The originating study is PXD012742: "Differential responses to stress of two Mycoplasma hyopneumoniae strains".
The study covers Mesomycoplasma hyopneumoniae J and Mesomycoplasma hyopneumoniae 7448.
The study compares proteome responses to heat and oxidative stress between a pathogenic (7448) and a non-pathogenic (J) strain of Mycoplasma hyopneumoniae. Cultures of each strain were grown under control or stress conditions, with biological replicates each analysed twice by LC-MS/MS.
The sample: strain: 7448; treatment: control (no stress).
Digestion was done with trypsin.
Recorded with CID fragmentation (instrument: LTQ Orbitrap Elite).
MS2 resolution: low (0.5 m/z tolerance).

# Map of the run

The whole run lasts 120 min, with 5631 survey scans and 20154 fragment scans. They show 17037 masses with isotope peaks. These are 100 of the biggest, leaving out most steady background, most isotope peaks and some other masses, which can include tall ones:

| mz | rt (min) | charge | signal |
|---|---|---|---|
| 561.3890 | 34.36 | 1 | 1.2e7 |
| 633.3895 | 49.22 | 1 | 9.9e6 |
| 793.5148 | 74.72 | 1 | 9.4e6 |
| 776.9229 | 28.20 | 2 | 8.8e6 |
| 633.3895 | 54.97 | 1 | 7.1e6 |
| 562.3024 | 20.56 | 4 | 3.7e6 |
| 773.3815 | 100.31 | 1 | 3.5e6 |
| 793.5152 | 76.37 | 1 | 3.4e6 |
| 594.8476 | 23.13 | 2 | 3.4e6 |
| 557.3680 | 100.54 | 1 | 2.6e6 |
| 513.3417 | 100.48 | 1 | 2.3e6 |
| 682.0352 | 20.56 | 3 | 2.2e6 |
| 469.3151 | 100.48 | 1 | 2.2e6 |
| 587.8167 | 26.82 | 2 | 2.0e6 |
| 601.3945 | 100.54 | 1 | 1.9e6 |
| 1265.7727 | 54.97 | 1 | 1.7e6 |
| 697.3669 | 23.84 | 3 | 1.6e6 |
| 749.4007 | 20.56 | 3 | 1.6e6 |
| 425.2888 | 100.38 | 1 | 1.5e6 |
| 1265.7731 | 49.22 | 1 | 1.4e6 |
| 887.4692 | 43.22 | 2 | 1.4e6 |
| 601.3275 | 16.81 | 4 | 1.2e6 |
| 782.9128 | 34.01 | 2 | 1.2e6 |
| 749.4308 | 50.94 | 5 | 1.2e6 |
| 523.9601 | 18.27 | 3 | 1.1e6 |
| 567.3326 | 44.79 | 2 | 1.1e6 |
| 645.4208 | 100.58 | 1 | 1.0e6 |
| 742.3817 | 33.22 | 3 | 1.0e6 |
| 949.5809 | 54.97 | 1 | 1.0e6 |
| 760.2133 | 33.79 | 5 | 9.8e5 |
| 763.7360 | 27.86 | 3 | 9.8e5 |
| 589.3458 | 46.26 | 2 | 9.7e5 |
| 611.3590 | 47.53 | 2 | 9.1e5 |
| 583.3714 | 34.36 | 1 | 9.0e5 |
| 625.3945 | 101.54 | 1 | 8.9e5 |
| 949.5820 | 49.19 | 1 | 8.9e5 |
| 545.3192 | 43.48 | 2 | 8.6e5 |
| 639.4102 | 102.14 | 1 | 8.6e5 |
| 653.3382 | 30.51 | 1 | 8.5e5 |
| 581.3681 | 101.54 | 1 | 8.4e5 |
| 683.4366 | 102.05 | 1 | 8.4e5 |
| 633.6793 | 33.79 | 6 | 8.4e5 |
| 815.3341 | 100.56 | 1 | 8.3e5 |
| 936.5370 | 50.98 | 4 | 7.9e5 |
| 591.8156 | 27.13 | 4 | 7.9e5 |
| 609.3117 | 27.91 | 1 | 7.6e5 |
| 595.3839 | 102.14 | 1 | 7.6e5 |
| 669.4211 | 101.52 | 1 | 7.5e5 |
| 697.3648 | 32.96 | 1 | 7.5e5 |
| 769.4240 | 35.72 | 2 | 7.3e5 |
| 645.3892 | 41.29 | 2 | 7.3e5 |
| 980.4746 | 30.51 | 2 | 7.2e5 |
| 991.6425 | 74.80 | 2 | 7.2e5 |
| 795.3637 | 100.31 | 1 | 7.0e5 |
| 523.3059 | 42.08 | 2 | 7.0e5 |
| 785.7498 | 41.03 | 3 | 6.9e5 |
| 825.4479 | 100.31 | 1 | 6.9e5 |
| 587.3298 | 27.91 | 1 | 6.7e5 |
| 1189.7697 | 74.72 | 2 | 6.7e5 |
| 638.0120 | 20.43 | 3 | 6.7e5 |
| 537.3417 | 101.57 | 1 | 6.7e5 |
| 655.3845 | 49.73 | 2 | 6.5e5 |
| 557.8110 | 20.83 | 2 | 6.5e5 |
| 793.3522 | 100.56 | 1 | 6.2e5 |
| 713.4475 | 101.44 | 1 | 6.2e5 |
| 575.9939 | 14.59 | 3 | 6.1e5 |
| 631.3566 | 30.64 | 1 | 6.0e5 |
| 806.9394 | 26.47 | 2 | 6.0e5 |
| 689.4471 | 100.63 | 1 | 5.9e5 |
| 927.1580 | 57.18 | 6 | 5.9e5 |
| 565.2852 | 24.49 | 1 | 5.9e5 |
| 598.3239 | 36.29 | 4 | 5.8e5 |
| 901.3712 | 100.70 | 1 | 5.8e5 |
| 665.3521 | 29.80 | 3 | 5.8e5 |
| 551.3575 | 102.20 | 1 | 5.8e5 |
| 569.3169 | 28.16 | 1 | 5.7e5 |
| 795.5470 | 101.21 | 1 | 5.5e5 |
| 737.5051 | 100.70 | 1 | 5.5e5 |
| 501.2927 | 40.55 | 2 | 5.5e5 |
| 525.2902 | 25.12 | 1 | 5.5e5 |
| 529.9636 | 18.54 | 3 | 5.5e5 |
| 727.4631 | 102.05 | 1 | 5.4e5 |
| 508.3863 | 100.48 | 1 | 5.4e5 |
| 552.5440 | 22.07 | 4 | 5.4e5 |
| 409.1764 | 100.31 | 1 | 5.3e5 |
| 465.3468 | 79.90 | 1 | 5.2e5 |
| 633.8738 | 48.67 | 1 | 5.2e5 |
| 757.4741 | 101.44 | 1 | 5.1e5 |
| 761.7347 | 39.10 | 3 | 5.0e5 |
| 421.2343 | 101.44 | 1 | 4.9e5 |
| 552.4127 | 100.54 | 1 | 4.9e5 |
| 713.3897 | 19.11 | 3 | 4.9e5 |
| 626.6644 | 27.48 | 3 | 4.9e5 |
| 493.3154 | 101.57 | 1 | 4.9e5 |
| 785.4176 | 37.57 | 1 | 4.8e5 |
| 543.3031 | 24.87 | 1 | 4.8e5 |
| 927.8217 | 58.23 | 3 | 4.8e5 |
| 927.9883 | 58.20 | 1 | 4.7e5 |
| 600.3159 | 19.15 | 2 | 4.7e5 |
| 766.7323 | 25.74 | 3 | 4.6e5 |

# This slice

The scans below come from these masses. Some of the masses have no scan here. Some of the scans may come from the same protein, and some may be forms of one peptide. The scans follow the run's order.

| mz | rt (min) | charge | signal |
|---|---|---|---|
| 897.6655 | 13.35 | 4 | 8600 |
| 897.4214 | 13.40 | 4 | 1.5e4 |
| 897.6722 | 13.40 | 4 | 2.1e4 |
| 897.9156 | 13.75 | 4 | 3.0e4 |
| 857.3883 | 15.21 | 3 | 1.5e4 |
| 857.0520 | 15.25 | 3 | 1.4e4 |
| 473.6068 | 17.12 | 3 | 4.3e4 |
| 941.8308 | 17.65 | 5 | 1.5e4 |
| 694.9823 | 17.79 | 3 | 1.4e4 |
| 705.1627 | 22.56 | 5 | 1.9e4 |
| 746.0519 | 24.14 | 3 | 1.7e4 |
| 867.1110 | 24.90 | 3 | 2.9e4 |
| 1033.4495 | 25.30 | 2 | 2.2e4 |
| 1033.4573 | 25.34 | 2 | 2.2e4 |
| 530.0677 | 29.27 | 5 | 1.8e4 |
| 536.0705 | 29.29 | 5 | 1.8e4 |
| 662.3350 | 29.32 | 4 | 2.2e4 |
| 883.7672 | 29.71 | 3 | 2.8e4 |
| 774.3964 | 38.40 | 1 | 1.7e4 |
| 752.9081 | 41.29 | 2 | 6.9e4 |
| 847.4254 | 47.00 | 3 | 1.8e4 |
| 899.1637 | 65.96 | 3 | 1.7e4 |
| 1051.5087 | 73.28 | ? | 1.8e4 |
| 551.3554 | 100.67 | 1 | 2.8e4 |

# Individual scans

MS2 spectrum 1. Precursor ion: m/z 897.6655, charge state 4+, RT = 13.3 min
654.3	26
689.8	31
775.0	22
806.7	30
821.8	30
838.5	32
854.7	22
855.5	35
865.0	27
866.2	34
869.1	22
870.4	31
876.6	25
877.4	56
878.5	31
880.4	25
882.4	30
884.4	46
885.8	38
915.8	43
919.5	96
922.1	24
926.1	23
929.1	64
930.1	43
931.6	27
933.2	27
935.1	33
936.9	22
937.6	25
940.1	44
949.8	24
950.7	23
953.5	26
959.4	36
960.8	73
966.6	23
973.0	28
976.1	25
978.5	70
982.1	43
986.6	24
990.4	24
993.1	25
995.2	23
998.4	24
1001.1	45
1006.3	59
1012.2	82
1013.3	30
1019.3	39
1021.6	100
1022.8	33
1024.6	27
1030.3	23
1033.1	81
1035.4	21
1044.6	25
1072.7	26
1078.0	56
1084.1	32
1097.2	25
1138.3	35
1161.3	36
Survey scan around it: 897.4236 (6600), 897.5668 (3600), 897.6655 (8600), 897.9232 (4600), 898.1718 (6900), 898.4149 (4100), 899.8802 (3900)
Possible sequences:
1. SRFDQQDQQATKNQQNFQQNQQNQTSQYR isolated at M+1, probability 0.30
2. SRFDQQDQQATKNQQNFQQN[Deamidated]QQNQTSQYR, probability 0.10
3. SRFDQQDQQATKNQQNFQQNQ[Deamidated]QNQTSQYR, probability 0.10
4. SRFDQQDQQATKNQQNFQQ[Deamidated]NQQNQTSQYR, probability 0.10
5. something else, probability 0.40
From: Small ribosomal subunit protein bS6 (rpsF, Q4A870), if the peptide is right
Marked peaks, taking the likeliest candidate: b17(2+) (1033.1), b7 (877.4), b19(2+) (1161.3), b16(2+) (959.4), b14(2+) (838.5), b7 iso1 (878.5), y8 (1024.6), y5 (654.3), b18(2+) (1097.2)

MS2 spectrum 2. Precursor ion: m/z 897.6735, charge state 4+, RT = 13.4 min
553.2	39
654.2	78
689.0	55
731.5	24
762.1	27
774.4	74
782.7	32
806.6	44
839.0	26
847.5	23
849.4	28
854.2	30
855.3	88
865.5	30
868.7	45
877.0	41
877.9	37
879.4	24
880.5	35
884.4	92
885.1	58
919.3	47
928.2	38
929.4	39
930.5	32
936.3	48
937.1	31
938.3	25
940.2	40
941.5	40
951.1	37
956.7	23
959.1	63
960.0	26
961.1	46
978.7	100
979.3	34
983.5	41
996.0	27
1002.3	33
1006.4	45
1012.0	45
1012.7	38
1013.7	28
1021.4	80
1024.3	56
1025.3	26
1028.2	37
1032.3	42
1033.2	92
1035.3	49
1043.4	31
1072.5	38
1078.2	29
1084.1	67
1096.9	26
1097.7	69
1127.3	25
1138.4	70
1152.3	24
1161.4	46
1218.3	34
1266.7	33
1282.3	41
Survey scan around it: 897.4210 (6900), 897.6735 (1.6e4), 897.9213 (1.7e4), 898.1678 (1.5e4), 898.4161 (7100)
Possible sequences:
1. SRFDQQDQQATKN[Deamidated]QQNFQQNQQNQTSQYR, probability 0.15
2. SRFDQQDQQATKNQQNFQQNQQNQTSQYR isolated at M+1, probability 0.15
3. SRFDQQDQ[Deamidated]QATKNQQNFQQNQQNQTSQYR, probability 0.15
4. SRFDQQ[Deamidated]DQQATKNQQNFQQNQQNQTSQYR, probability 0.10
5. something else, probability 0.45
Deamidation and a 13C precursor both add about 1 Da.
From: Small ribosomal subunit protein bS6 (rpsF, Q4A870), if the peptide is right
Marked peaks, taking the likeliest candidate: b17(2+) (1033.2), y5 (654.2), b18(2+) (1097.7), y8 (1024.3), b19(2+) (1161.4), y4 (553.2), b20(2+) (1218.3), y10 (1266.7), y17(2+) or b27-H2O(3+) (1078.2), b6 (762.1), b14(2+) (839.0), y8 iso1 (1025.3), y7-NH3 (879.4), y9 (1152.3), y15(2+) (956.7)

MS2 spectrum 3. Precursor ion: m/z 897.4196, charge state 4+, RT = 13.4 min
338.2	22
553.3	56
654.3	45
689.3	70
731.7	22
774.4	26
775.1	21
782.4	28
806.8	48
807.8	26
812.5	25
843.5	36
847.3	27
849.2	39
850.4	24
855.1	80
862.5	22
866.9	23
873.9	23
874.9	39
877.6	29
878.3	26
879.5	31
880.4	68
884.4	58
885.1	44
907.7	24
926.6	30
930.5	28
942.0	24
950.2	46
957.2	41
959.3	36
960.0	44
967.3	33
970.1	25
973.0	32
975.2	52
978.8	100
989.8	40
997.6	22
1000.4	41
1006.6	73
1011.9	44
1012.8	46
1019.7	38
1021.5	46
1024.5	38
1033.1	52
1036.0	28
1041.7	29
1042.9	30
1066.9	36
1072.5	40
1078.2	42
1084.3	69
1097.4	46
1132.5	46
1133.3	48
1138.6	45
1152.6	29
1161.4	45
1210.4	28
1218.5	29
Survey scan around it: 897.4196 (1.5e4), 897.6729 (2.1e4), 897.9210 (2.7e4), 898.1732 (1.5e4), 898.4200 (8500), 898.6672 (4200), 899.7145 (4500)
Possible sequences:
1. SRFDQQDQQATKNQQNFQQNQQNQTSQYR, probability 0.99
From: Small ribosomal subunit protein bS6 (rpsF, Q4A870)
Marked peaks: b24(3+) (978.8), b17(3+) (689.3), y4 (553.3), b17(2+) (1033.1), b18(2+) (1097.4), y5 (654.3), y8 (1024.5), b16(2+) (959.3), y9 (1152.6), b20(2+) or y20-H2O(2+) (1218.5), y6 (782.4), y7-H2O (878.3), b13(2+) or b19(3+) (774.4), b20(3+) (812.5), y2 (338.2), b18(3+) (731.7)

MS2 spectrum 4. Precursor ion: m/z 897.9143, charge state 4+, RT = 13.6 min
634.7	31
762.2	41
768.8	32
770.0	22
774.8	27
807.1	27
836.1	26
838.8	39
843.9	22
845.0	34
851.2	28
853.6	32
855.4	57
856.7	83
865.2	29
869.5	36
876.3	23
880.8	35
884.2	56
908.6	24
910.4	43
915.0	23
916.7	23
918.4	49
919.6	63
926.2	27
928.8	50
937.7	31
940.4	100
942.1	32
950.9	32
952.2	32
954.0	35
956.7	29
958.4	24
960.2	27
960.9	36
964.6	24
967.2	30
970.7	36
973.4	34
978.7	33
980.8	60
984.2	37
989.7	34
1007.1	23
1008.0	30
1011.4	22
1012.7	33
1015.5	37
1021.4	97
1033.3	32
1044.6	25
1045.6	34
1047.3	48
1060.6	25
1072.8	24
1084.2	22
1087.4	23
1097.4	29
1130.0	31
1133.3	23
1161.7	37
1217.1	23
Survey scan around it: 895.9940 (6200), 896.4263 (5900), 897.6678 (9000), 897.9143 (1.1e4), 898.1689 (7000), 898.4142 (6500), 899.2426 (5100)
Possible sequences: none found

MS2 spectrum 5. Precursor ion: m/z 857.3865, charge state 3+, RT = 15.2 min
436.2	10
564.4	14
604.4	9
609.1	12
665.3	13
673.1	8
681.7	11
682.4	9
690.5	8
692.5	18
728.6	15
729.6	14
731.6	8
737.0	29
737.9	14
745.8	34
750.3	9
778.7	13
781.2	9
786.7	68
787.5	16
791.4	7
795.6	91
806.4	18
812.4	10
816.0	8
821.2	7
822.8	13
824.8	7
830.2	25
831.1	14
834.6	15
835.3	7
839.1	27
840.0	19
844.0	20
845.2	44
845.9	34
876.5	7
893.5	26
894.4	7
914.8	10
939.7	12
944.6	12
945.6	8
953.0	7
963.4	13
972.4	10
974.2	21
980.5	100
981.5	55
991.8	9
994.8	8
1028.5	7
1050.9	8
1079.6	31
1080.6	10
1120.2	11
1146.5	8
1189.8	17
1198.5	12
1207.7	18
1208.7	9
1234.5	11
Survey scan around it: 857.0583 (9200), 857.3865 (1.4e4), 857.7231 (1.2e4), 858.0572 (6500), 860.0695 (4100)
Possible sequences:
1. ENSRQNQDDFQQVSSNQQNFR isolated at M+1, probability 0.70
2. ENSRQNQDDFQ[Deamidated]QVSSNQQNFR, probability 0.10
3. something else, probability 0.20
From: Small ribosomal subunit protein bS6 (rpsF, Q4A870), if the peptide is right
Marked peaks, taking the likeliest candidate: y8 (980.5), b13(2+) (795.6), b13-H2O(2+) (786.7), y8 iso1 (981.5), b12(2+) (745.8), y9 (1079.6), b12-H2O(2+) (737.0), b14(2+) (839.1), y7 (893.5), y6 (806.4), y5 (692.5), y10 (1207.7), y4 (564.4), b16(2+) (939.7), y18(2+) (1120.2), b10 (1234.5), y9 iso1 (1080.6), y3 (436.2), b8 (972.4), y10 iso1 (1208.7), y10(2+) (604.4), y7 iso1 (894.4), y7-NH3 (876.5)

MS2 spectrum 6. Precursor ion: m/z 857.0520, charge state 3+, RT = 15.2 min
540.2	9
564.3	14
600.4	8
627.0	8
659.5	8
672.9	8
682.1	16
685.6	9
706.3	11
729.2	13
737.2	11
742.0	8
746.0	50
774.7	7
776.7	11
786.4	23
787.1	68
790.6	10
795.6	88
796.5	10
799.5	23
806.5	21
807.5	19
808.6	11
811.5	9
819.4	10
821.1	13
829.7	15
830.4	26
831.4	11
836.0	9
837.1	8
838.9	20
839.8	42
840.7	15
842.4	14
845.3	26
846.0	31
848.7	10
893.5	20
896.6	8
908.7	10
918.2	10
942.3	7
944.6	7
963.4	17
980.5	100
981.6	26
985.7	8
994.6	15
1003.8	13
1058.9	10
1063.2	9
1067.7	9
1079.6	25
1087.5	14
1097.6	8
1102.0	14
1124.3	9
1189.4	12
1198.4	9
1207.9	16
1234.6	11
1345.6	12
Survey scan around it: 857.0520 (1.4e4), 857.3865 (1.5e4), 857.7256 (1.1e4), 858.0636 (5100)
Possible sequences:
1. ENSRQNQDDFQQVSSNQQNFR, probability 0.99
From: Small ribosomal subunit protein bS6 (rpsF, Q4A870)
Marked peaks: y8 (980.5), b13(2+) (795.6), b12(2+) (746.0), y8 iso1 (981.6), y9 (1079.6), y13(2+) (799.5), y6 (806.5), b14(2+) (838.9), y7 (893.5), b11(2+) (682.1), b17-H2O(2+) (994.6), y4 (564.3), b9 (1087.5), b17(2+) (1003.8), b10 (1234.6), b20(2+) (1198.4), b18(2+) (1067.7), y12(2+) (742.0), y11-H2O(2+) (659.5), b11-H2O(2+) (672.9), a8 (944.6)

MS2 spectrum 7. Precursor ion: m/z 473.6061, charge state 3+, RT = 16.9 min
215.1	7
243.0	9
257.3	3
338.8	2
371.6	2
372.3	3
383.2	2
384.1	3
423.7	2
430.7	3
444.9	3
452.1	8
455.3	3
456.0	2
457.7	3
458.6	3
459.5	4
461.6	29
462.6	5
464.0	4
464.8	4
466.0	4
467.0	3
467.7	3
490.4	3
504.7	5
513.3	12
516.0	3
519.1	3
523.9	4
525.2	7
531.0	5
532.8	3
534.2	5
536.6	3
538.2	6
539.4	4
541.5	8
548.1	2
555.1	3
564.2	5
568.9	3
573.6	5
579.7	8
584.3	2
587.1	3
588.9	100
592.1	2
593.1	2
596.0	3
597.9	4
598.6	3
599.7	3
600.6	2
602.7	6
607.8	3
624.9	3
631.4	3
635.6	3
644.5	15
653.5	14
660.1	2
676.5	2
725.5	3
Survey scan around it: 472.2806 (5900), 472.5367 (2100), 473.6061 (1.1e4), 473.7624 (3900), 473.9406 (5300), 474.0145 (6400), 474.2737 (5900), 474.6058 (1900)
Possible sequences:
1. LETTNLAYPIRK, probability 0.99
From: Small ribosomal subunit protein bS6 (rpsF, Q4A870)
Marked peaks: y10(2+) (588.9), y11-H2O(2+) (644.5), y11(2+) (653.5), y4 (513.3), b2 (243.0)

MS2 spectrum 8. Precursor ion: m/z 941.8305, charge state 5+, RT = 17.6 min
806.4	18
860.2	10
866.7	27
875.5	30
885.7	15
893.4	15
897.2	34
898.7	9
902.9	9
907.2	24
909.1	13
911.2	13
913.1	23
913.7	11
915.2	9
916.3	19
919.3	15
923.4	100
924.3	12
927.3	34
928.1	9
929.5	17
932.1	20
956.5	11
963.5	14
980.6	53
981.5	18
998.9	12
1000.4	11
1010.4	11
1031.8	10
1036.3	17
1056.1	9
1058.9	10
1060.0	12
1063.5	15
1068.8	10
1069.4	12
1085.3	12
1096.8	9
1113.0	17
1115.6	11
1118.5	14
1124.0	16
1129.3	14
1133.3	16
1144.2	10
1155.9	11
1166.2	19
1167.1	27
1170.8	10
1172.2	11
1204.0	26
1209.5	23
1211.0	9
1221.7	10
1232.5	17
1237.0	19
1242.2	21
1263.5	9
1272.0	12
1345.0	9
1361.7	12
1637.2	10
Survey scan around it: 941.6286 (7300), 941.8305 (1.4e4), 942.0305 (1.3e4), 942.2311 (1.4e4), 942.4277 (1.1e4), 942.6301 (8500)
Possible sequences:
1. NQQNFQQNQQNQTSQYRENSRQNQDDFQQVSSNQQNFR isolated at M+1, probability 0.35
2. something else, probability 0.65
From: Small ribosomal subunit protein bS6 (rpsF, Q4A870), if the peptide is right
Marked peaks: y8 (980.6), y6 (806.4), y8 iso1 (981.5), b18(2+) (1133.3), y7 (893.4), y8-NH3 or y23(3+) (963.5)

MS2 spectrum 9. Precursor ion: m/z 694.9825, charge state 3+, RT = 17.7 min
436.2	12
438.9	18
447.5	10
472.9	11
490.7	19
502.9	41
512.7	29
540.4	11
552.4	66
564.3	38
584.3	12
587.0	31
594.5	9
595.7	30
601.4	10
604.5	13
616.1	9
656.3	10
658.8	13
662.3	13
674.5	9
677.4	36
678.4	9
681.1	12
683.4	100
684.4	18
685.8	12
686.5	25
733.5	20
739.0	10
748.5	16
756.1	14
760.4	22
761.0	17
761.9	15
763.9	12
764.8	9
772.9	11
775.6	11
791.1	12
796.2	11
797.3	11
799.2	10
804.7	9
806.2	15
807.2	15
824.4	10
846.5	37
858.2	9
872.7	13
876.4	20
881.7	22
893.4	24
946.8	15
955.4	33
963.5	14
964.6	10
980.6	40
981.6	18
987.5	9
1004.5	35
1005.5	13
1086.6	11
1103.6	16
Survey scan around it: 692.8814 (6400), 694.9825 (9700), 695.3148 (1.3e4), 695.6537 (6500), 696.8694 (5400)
Against scan 6, the neutral mass is about 486.21 Da lighter. Shared peaks include that scan's y4, y7 and y8. Moved by the same mass, divided by the ion's charge: that scan's b10 to 748.5 (b6 here), b12(2+) to 502.9 (b8(2+) here), b13(2+) to 552.4 (b9(2+) here), b14(2+) to 595.7 (b10(2+) here), b17(2+) to 760.4 (b13(2+) here).
Possible sequences:
1. QNQDDFQQVSSNQQNFR, probability 0.99
From: Small ribosomal subunit protein bS6 (rpsF, Q4A870)
Marked peaks: b9(2+) (552.4), b8(2+) (502.9), y8 (980.6), y4 (564.3), b8 (1004.5), b16(2+) (955.4), b10-H2O(2+) (587.0), b10(2+) (595.7), y7 (893.4), b15(2+) (881.7), b13(2+) (760.4), b7 (876.4), y8(2+) (490.7), y8 iso1 (981.6), b6 (748.5), b9 (1103.6), b8 iso1 (1005.5), y10(2+) (604.5), y3 (436.2), y9(2+) (540.4), b14(2+) (824.4)

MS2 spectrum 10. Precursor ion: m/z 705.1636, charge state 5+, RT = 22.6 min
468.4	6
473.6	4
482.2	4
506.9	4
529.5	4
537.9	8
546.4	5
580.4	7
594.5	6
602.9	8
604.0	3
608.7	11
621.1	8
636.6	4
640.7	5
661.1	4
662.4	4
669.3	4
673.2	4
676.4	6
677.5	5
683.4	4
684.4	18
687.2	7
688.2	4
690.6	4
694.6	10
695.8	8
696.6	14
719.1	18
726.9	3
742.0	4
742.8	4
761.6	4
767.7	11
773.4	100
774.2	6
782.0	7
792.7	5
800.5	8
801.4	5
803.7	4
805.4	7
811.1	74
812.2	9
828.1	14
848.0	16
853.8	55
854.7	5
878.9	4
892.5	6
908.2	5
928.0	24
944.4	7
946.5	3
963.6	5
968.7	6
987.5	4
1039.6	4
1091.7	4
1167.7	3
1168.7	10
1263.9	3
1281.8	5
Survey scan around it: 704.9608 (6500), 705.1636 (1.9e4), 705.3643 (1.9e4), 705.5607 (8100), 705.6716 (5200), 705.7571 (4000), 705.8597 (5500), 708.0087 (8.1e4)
Possible sequences:
1. QLDQSNNYQIYSDKLNNNQEVPKNAELNVK isolated at M+1, probability 0.55
2. QLDQSNNYQIYSDKLNN[Deamidated]NQEVPKNAELNVK, probability 0.10
3. QLDQSNNYQIYSDKLNNNQEVPKN[Deamidated]AELNVK, probability 0.05
4. QLDQSNNYQIYSDKLN[Deamidated]NNQEVPKNAELNVK, probability 0.05
5. something else, probability 0.25
Deamidation and a 13C precursor both add about 1 Da.
From: a variant or close relative of DUF31 domain-containing protein (MHP7448_0611, Q4A7B5), if the peptide is right
Marked peaks, taking the likeliest candidate: y20(3+) (773.4), y21(3+) (811.1), y22(3+) (853.8), y19(3+) (719.1), y16(3+) (608.7), b7 (800.5), b7 iso1 (801.4)

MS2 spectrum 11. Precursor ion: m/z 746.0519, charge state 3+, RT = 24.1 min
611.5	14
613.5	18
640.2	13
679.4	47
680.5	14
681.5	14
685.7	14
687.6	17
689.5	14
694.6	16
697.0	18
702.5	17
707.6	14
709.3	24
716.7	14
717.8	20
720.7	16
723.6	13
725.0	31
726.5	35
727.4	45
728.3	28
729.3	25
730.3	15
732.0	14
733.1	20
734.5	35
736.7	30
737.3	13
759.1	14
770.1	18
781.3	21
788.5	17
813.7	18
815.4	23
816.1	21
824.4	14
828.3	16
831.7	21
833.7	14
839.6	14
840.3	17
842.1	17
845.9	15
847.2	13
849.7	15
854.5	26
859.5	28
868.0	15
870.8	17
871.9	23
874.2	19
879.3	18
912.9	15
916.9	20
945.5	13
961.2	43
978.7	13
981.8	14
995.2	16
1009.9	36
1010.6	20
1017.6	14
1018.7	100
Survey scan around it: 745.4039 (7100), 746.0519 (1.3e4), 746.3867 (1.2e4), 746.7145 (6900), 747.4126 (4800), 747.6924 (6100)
Possible sequences:
1. SLDYQLEKQNYQIDHLTK, probability 0.99
From: DUF31 domain-containing protein (MHP7448_0611, Q4A7B5)
Marked peaks: y16(2+) (1018.7), y16(3+) (679.4), y15(2+) (961.2), y6 (726.5), y7 (854.5), y13(2+) (815.4), b16(2+) (995.2), y11(2+) (694.6), y8 (1017.6), y12(2+) (759.1)

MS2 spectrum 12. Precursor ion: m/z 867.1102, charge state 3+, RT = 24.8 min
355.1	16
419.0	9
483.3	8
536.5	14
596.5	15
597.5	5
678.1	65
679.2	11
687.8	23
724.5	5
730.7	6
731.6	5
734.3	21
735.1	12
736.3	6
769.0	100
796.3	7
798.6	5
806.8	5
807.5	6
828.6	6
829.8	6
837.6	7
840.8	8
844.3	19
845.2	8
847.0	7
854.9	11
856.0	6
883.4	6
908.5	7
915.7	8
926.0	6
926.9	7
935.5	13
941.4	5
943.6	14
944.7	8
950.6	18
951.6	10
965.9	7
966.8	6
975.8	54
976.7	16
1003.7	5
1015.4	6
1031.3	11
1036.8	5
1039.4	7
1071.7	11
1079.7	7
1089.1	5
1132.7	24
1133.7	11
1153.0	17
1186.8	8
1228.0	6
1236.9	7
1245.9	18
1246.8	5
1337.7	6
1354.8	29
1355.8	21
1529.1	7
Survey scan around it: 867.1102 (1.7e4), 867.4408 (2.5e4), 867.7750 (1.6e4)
Possible sequences:
1. [Gln->pyro-Glu]-QALPEQPKQEIPADKVNQYYEK, probability 0.99
From: DUF31 domain-containing protein (MHP7448_0611, Q4A7B5)
Marked peaks: y19(3+) (769.0), y11(2+) (678.1), y16(2+) (975.8), y11 (1354.8), b10 (1132.7), y11 iso1 (1355.8), y12(2+) (734.3), b11 (1245.9), y19(2+) (1153.0), y7 (943.6), y8(2+) (536.5), b17(2+) (935.5), y8 (1071.7), b10 iso1 (1133.7), y7 iso1 (944.7), y9 (1186.8), y11-NH3 (1337.7), b11 iso1 (1246.8), b9 (1003.7)

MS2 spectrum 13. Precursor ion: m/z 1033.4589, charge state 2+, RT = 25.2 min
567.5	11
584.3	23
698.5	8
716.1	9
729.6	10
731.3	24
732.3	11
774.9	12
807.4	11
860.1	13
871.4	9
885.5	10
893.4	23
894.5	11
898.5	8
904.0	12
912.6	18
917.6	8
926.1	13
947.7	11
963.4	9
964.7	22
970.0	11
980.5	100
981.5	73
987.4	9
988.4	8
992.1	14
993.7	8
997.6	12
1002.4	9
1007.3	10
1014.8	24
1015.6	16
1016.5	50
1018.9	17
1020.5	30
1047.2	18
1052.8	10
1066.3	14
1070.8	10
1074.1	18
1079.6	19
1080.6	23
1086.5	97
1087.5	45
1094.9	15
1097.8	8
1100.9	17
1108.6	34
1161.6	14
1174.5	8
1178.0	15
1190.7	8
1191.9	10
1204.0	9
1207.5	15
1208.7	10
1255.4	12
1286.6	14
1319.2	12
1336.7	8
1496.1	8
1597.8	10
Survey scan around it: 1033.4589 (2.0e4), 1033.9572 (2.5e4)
Compared with scan 9, this peptide measures about 17.02 Da lighter. The peaks in common include that scan's y7 and y8. Moved by the same mass: scan 9's b6 to 731.3, b8 to 987.4, b9 to 1086.5.
Possible sequences:
1. [Gln->pyro-Glu]-QNQDDFQQVSSNQQNFR, probability 0.90
From: Small ribosomal subunit protein bS6 (rpsF, Q4A870)
Marked peaks: y8 (980.5), b9 (1086.5), y8 iso1 (981.5), b9 iso1 (1087.5), b6 (731.3), b5 (584.3), y7 (893.4), y9 (1079.6), y7 iso1 (894.5), b6 iso1 (732.3), y13 (1597.8), y8-NH3 (963.4), b8 (987.4), y10-NH3 (1190.7)

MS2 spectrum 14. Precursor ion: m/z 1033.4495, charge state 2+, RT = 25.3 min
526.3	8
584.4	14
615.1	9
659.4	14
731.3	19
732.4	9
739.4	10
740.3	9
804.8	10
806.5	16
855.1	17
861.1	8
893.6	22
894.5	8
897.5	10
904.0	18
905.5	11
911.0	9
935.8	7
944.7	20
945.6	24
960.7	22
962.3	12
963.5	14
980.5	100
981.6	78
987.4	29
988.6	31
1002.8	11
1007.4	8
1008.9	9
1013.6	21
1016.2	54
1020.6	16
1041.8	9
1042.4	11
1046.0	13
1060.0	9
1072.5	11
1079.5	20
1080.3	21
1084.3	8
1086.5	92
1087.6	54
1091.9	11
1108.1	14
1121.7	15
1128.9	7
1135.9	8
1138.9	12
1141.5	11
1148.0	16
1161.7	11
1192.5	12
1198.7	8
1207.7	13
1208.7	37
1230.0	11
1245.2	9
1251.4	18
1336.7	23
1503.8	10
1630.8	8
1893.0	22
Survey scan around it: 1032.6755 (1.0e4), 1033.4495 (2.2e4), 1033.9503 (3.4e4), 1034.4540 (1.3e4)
Same precursor as scan 13 and at about the same time. The peaks in common include scan 13's b6, b8, b9, y7, y8 and y9.
Possible sequences:
1. [Gln->pyro-Glu]-QNQDDFQQVSSNQQNFR, probability 0.99
From: Small ribosomal subunit protein bS6 (rpsF, Q4A870)
Marked peaks: y8 (980.5), b9 (1086.5), y8 iso1 (981.6), b9 iso1 (1087.6), b8 (987.4), y7 (893.6), y9 (1079.5), b6 (731.3), y6 (806.5), y10 (1207.7), b6 iso1 (732.4), b14 (1630.8), y7 iso1 (894.5)

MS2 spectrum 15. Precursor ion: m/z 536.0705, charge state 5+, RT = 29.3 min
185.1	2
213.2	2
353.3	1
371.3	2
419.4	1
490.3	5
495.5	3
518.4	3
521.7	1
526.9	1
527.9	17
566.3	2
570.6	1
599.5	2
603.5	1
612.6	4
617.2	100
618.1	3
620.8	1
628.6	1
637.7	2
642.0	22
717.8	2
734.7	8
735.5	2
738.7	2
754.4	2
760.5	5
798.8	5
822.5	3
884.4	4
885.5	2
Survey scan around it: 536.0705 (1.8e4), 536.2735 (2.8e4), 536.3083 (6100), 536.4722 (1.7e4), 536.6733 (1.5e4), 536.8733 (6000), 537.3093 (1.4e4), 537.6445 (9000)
Possible sequences:
1. IVADQYKYDLPDHEYKYFIQK, probability 0.90
From: DUF31 domain-containing protein (MHP7448_0611, Q4A7B5)
Marked peaks: y12(3+) (527.9), y11(2+) (734.7), y11(3+) (490.3), y4-NH3 (518.4), y7(2+) (495.5), y13(3+) (566.3)

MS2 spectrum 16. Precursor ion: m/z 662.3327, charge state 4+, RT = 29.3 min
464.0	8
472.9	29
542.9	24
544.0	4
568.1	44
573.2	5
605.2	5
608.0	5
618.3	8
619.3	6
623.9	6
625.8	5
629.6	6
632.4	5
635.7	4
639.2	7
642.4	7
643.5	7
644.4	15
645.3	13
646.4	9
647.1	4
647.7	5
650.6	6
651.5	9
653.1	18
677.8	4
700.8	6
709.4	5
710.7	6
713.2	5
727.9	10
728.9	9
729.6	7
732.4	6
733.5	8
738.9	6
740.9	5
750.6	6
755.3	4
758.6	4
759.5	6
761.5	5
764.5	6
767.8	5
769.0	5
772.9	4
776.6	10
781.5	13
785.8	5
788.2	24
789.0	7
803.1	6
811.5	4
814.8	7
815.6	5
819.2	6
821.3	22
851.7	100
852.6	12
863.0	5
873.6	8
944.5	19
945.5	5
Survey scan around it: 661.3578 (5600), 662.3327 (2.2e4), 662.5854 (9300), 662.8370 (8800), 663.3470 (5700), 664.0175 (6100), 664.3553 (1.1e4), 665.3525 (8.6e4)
Possible sequences:
1. FRPDGGQGEPEYLDPKEIVHFSK isolated at M+1, probability 0.70
2. something else, probability 0.30
From: DUF31 domain-containing protein (MHP7448_0611, Q4A7B5), if the peptide is right
Marked peaks: y14(2+) (851.7), y14(3+) (568.1), b9(2+) (472.9), y9(2+) (542.9), b9 or y16(2+) (944.5), b14(2+) or y21(3+) (781.5), b5 (573.2)

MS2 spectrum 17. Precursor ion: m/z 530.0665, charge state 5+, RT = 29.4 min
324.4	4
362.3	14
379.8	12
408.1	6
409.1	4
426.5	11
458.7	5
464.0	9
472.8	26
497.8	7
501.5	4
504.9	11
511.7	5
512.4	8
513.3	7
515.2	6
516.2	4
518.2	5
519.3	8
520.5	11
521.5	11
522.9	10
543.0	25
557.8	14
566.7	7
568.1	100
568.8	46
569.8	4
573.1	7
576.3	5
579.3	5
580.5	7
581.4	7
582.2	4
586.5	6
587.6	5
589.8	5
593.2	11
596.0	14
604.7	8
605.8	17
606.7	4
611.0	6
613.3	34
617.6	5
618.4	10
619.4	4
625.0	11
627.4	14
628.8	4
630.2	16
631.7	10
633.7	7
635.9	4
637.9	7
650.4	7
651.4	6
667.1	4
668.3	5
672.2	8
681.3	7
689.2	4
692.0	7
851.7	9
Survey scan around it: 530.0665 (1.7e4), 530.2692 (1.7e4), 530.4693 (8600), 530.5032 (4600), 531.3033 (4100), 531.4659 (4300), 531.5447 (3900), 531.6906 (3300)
Possible sequences:
1. FRPDGGQGEPEYLDPKEIVHFSK isolated at M+1, probability 0.95
From: DUF31 domain-containing protein (MHP7448_0611, Q4A7B5)
Marked peaks: y14(3+) (568.1), b6-NH3 (613.3), b9(2+) (472.8), y9(2+) (543.0), b6 or y16(3+) (630.2), b7(2+) (379.8), b10(2+) (521.5), y14(2+) (851.7), y4 (518.2)

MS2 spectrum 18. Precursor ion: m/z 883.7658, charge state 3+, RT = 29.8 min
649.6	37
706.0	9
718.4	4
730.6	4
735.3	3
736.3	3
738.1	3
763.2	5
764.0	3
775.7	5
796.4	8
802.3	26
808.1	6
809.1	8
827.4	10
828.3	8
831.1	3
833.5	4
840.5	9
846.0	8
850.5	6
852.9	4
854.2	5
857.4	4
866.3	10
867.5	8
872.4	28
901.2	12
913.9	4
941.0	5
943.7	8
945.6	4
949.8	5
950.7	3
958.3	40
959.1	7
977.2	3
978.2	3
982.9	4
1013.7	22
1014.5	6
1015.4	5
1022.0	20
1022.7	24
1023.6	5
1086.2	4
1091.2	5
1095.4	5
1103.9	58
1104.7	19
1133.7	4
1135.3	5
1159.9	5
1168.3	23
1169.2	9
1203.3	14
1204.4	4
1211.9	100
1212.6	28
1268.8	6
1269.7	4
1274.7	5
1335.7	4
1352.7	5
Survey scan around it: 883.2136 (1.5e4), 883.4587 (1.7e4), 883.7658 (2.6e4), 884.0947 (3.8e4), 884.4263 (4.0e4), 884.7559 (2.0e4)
Possible sequences:
1. LNSEYQNFENLPSKQTYQNFGK, probability 0.99
From: DUF31 domain-containing protein (MHP7448_0611, Q4A7B5)
Marked peaks: y20(2+) (1211.9), y18(2+) (1103.9), y16(2+) (958.3), y11(2+) (649.6), y19(2+) (1168.3), y17(2+) (1022.0), y15(2+) (901.2), y14(2+) (827.4), y12(2+) (706.0), y21(2+) (1268.8), b11 (1352.7), y7 (857.4), b6 (735.3)

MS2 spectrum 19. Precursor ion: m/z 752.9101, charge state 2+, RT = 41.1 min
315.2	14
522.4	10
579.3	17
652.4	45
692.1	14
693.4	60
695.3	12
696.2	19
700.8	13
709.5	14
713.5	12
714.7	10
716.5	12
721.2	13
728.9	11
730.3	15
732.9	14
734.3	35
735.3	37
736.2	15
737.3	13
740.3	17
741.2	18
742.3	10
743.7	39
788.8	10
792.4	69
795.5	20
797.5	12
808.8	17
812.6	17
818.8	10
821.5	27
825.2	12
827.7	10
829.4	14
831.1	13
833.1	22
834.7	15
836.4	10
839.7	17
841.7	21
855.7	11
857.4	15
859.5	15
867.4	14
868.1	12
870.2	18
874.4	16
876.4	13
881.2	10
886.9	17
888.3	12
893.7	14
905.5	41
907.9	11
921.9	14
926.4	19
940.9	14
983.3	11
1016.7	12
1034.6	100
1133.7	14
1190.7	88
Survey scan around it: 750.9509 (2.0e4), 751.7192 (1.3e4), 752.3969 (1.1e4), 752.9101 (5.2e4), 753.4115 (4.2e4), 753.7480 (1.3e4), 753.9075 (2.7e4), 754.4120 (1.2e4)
Possible sequences:
1. NSIGVEIVNGDFLK, probability 0.99
From: DUF31 domain-containing protein (MHP7448_0611, Q4A7B5)
Marked peaks: y9 (1034.6), y11 (1190.7), y7 (792.4), y6 (693.4), y12(2+) (652.4), y8 (905.5), p-H2O(2+) (743.7), b8-NH3 (795.5), b8 (812.6), y5 (579.3), y10 (1133.7), b3 (315.2), b7-H2O (695.3), b7 (713.5), y4 (522.4)

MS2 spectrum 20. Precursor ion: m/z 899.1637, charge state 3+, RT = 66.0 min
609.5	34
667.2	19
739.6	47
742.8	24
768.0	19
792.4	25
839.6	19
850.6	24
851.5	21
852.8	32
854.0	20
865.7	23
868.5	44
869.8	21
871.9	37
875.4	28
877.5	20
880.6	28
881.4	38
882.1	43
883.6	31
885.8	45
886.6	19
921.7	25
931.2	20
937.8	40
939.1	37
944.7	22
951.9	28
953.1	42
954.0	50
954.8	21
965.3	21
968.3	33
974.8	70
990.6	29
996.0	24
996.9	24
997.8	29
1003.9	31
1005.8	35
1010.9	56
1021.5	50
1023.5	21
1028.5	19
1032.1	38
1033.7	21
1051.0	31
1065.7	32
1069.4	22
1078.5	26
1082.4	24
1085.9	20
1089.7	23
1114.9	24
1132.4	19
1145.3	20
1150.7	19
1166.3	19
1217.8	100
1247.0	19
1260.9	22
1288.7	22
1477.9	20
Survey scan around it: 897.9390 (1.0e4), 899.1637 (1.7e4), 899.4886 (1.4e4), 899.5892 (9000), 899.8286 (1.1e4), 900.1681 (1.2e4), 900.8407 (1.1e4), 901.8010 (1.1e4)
Possible sequences:
1. SKIAQYFLVELNAPTNLIEEFVR isolated at M+1, probability 0.40
2. something else, probability 0.60
From: Small ribosomal subunit protein bS6 (rpsF, Q4A870), if the peptide is right
Marked peaks: y10 (1217.8), b13(2+) (739.6), y10(2+) (609.5), b17(2+) (951.9), y6 (792.4), y11 (1288.7), b22(2+) (1260.9), b13 (1477.9)

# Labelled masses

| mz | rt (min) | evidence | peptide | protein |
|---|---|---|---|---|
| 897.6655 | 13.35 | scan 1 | SRFDQQDQQATKNQQNFQQNQQNQTSQYR isolated at M+1 (only a guess) | rpsF, if the peptide is right |
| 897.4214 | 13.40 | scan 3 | SRFDQQDQQATKNQQNFQQNQQNQTSQYR | rpsF |
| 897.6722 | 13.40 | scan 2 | SRFDQQDQQATKN[Deamidated]QQNFQQNQQNQTSQYR (only a guess) | rpsF, if the peptide is right |
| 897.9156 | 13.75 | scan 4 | unlabelled | - |
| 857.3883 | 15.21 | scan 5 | ENSRQNQDDFQQVSSNQQNFR isolated at M+1 (uncertain) | rpsF, if the peptide is right |
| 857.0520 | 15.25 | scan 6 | ENSRQNQDDFQQVSSNQQNFR | rpsF |
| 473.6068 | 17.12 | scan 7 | LETTNLAYPIRK | rpsF |
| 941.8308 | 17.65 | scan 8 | NQQNFQQNQQNQTSQYRENSRQNQDDFQQVSSNQQNFR isolated at M+1 (only a guess) | rpsF, if the peptide is right |
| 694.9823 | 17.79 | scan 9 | QNQDDFQQVSSNQQNFR | rpsF |
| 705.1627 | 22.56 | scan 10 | QLDQSNNYQIYSDKLNNNQEVPKNAELNVK isolated at M+1 (uncertain) | a variant or close relative of DUF31 domain-containing protein (Q4A7B5), if the peptide is right |
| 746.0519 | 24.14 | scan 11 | SLDYQLEKQNYQIDHLTK | DUF31 domain-containing protein (Q4A7B5) |
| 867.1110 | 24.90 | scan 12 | [Gln->pyro-Glu]-QALPEQPKQEIPADKVNQYYEK | DUF31 domain-containing protein (Q4A7B5) |
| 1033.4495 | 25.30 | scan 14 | [Gln->pyro-Glu]-QNQDDFQQVSSNQQNFR | rpsF |
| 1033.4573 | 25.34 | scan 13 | [Gln->pyro-Glu]-QNQDDFQQVSSNQQNFR | rpsF |
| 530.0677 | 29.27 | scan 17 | FRPDGGQGEPEYLDPKEIVHFSK isolated at M+1 | DUF31 domain-containing protein (Q4A7B5) |
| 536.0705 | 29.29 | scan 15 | IVADQYKYDLPDHEYKYFIQK | DUF31 domain-containing protein (Q4A7B5) |
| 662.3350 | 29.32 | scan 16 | FRPDGGQGEPEYLDPKEIVHFSK isolated at M+1 (uncertain) | DUF31 domain-containing protein (Q4A7B5), if the peptide is right |
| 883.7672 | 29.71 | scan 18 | LNSEYQNFENLPSKQTYQNFGK | DUF31 domain-containing protein (Q4A7B5) |
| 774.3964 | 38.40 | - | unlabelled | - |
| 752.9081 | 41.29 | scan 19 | NSIGVEIVNGDFLK | DUF31 domain-containing protein (Q4A7B5) |
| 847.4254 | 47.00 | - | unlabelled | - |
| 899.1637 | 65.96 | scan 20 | SKIAQYFLVELNAPTNLIEEFVR isolated at M+1 (only a guess) | rpsF, if the peptide is right |
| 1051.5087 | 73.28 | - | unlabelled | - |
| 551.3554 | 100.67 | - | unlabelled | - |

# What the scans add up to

- Scans 3, 6, 7, 9, 13 and 14: 4 peptides of Small ribosomal subunit protein bS6 (rpsF, Q4A870). These scans cover residues 38-49 and 125-174 of its 241 residues. Scans 1, 2, 5, 8 and 20 may belong here too.
- Scans 11, 12, 15, 17, 18 and 19: 6 peptides of DUF31 domain-containing protein (MHP7448_0611, Q4A7B5). These scans cover residues 67-88, 119-136, 153-174, 194-214 and 332-368 of its 818 residues. Scans 10 and 16 may belong here too.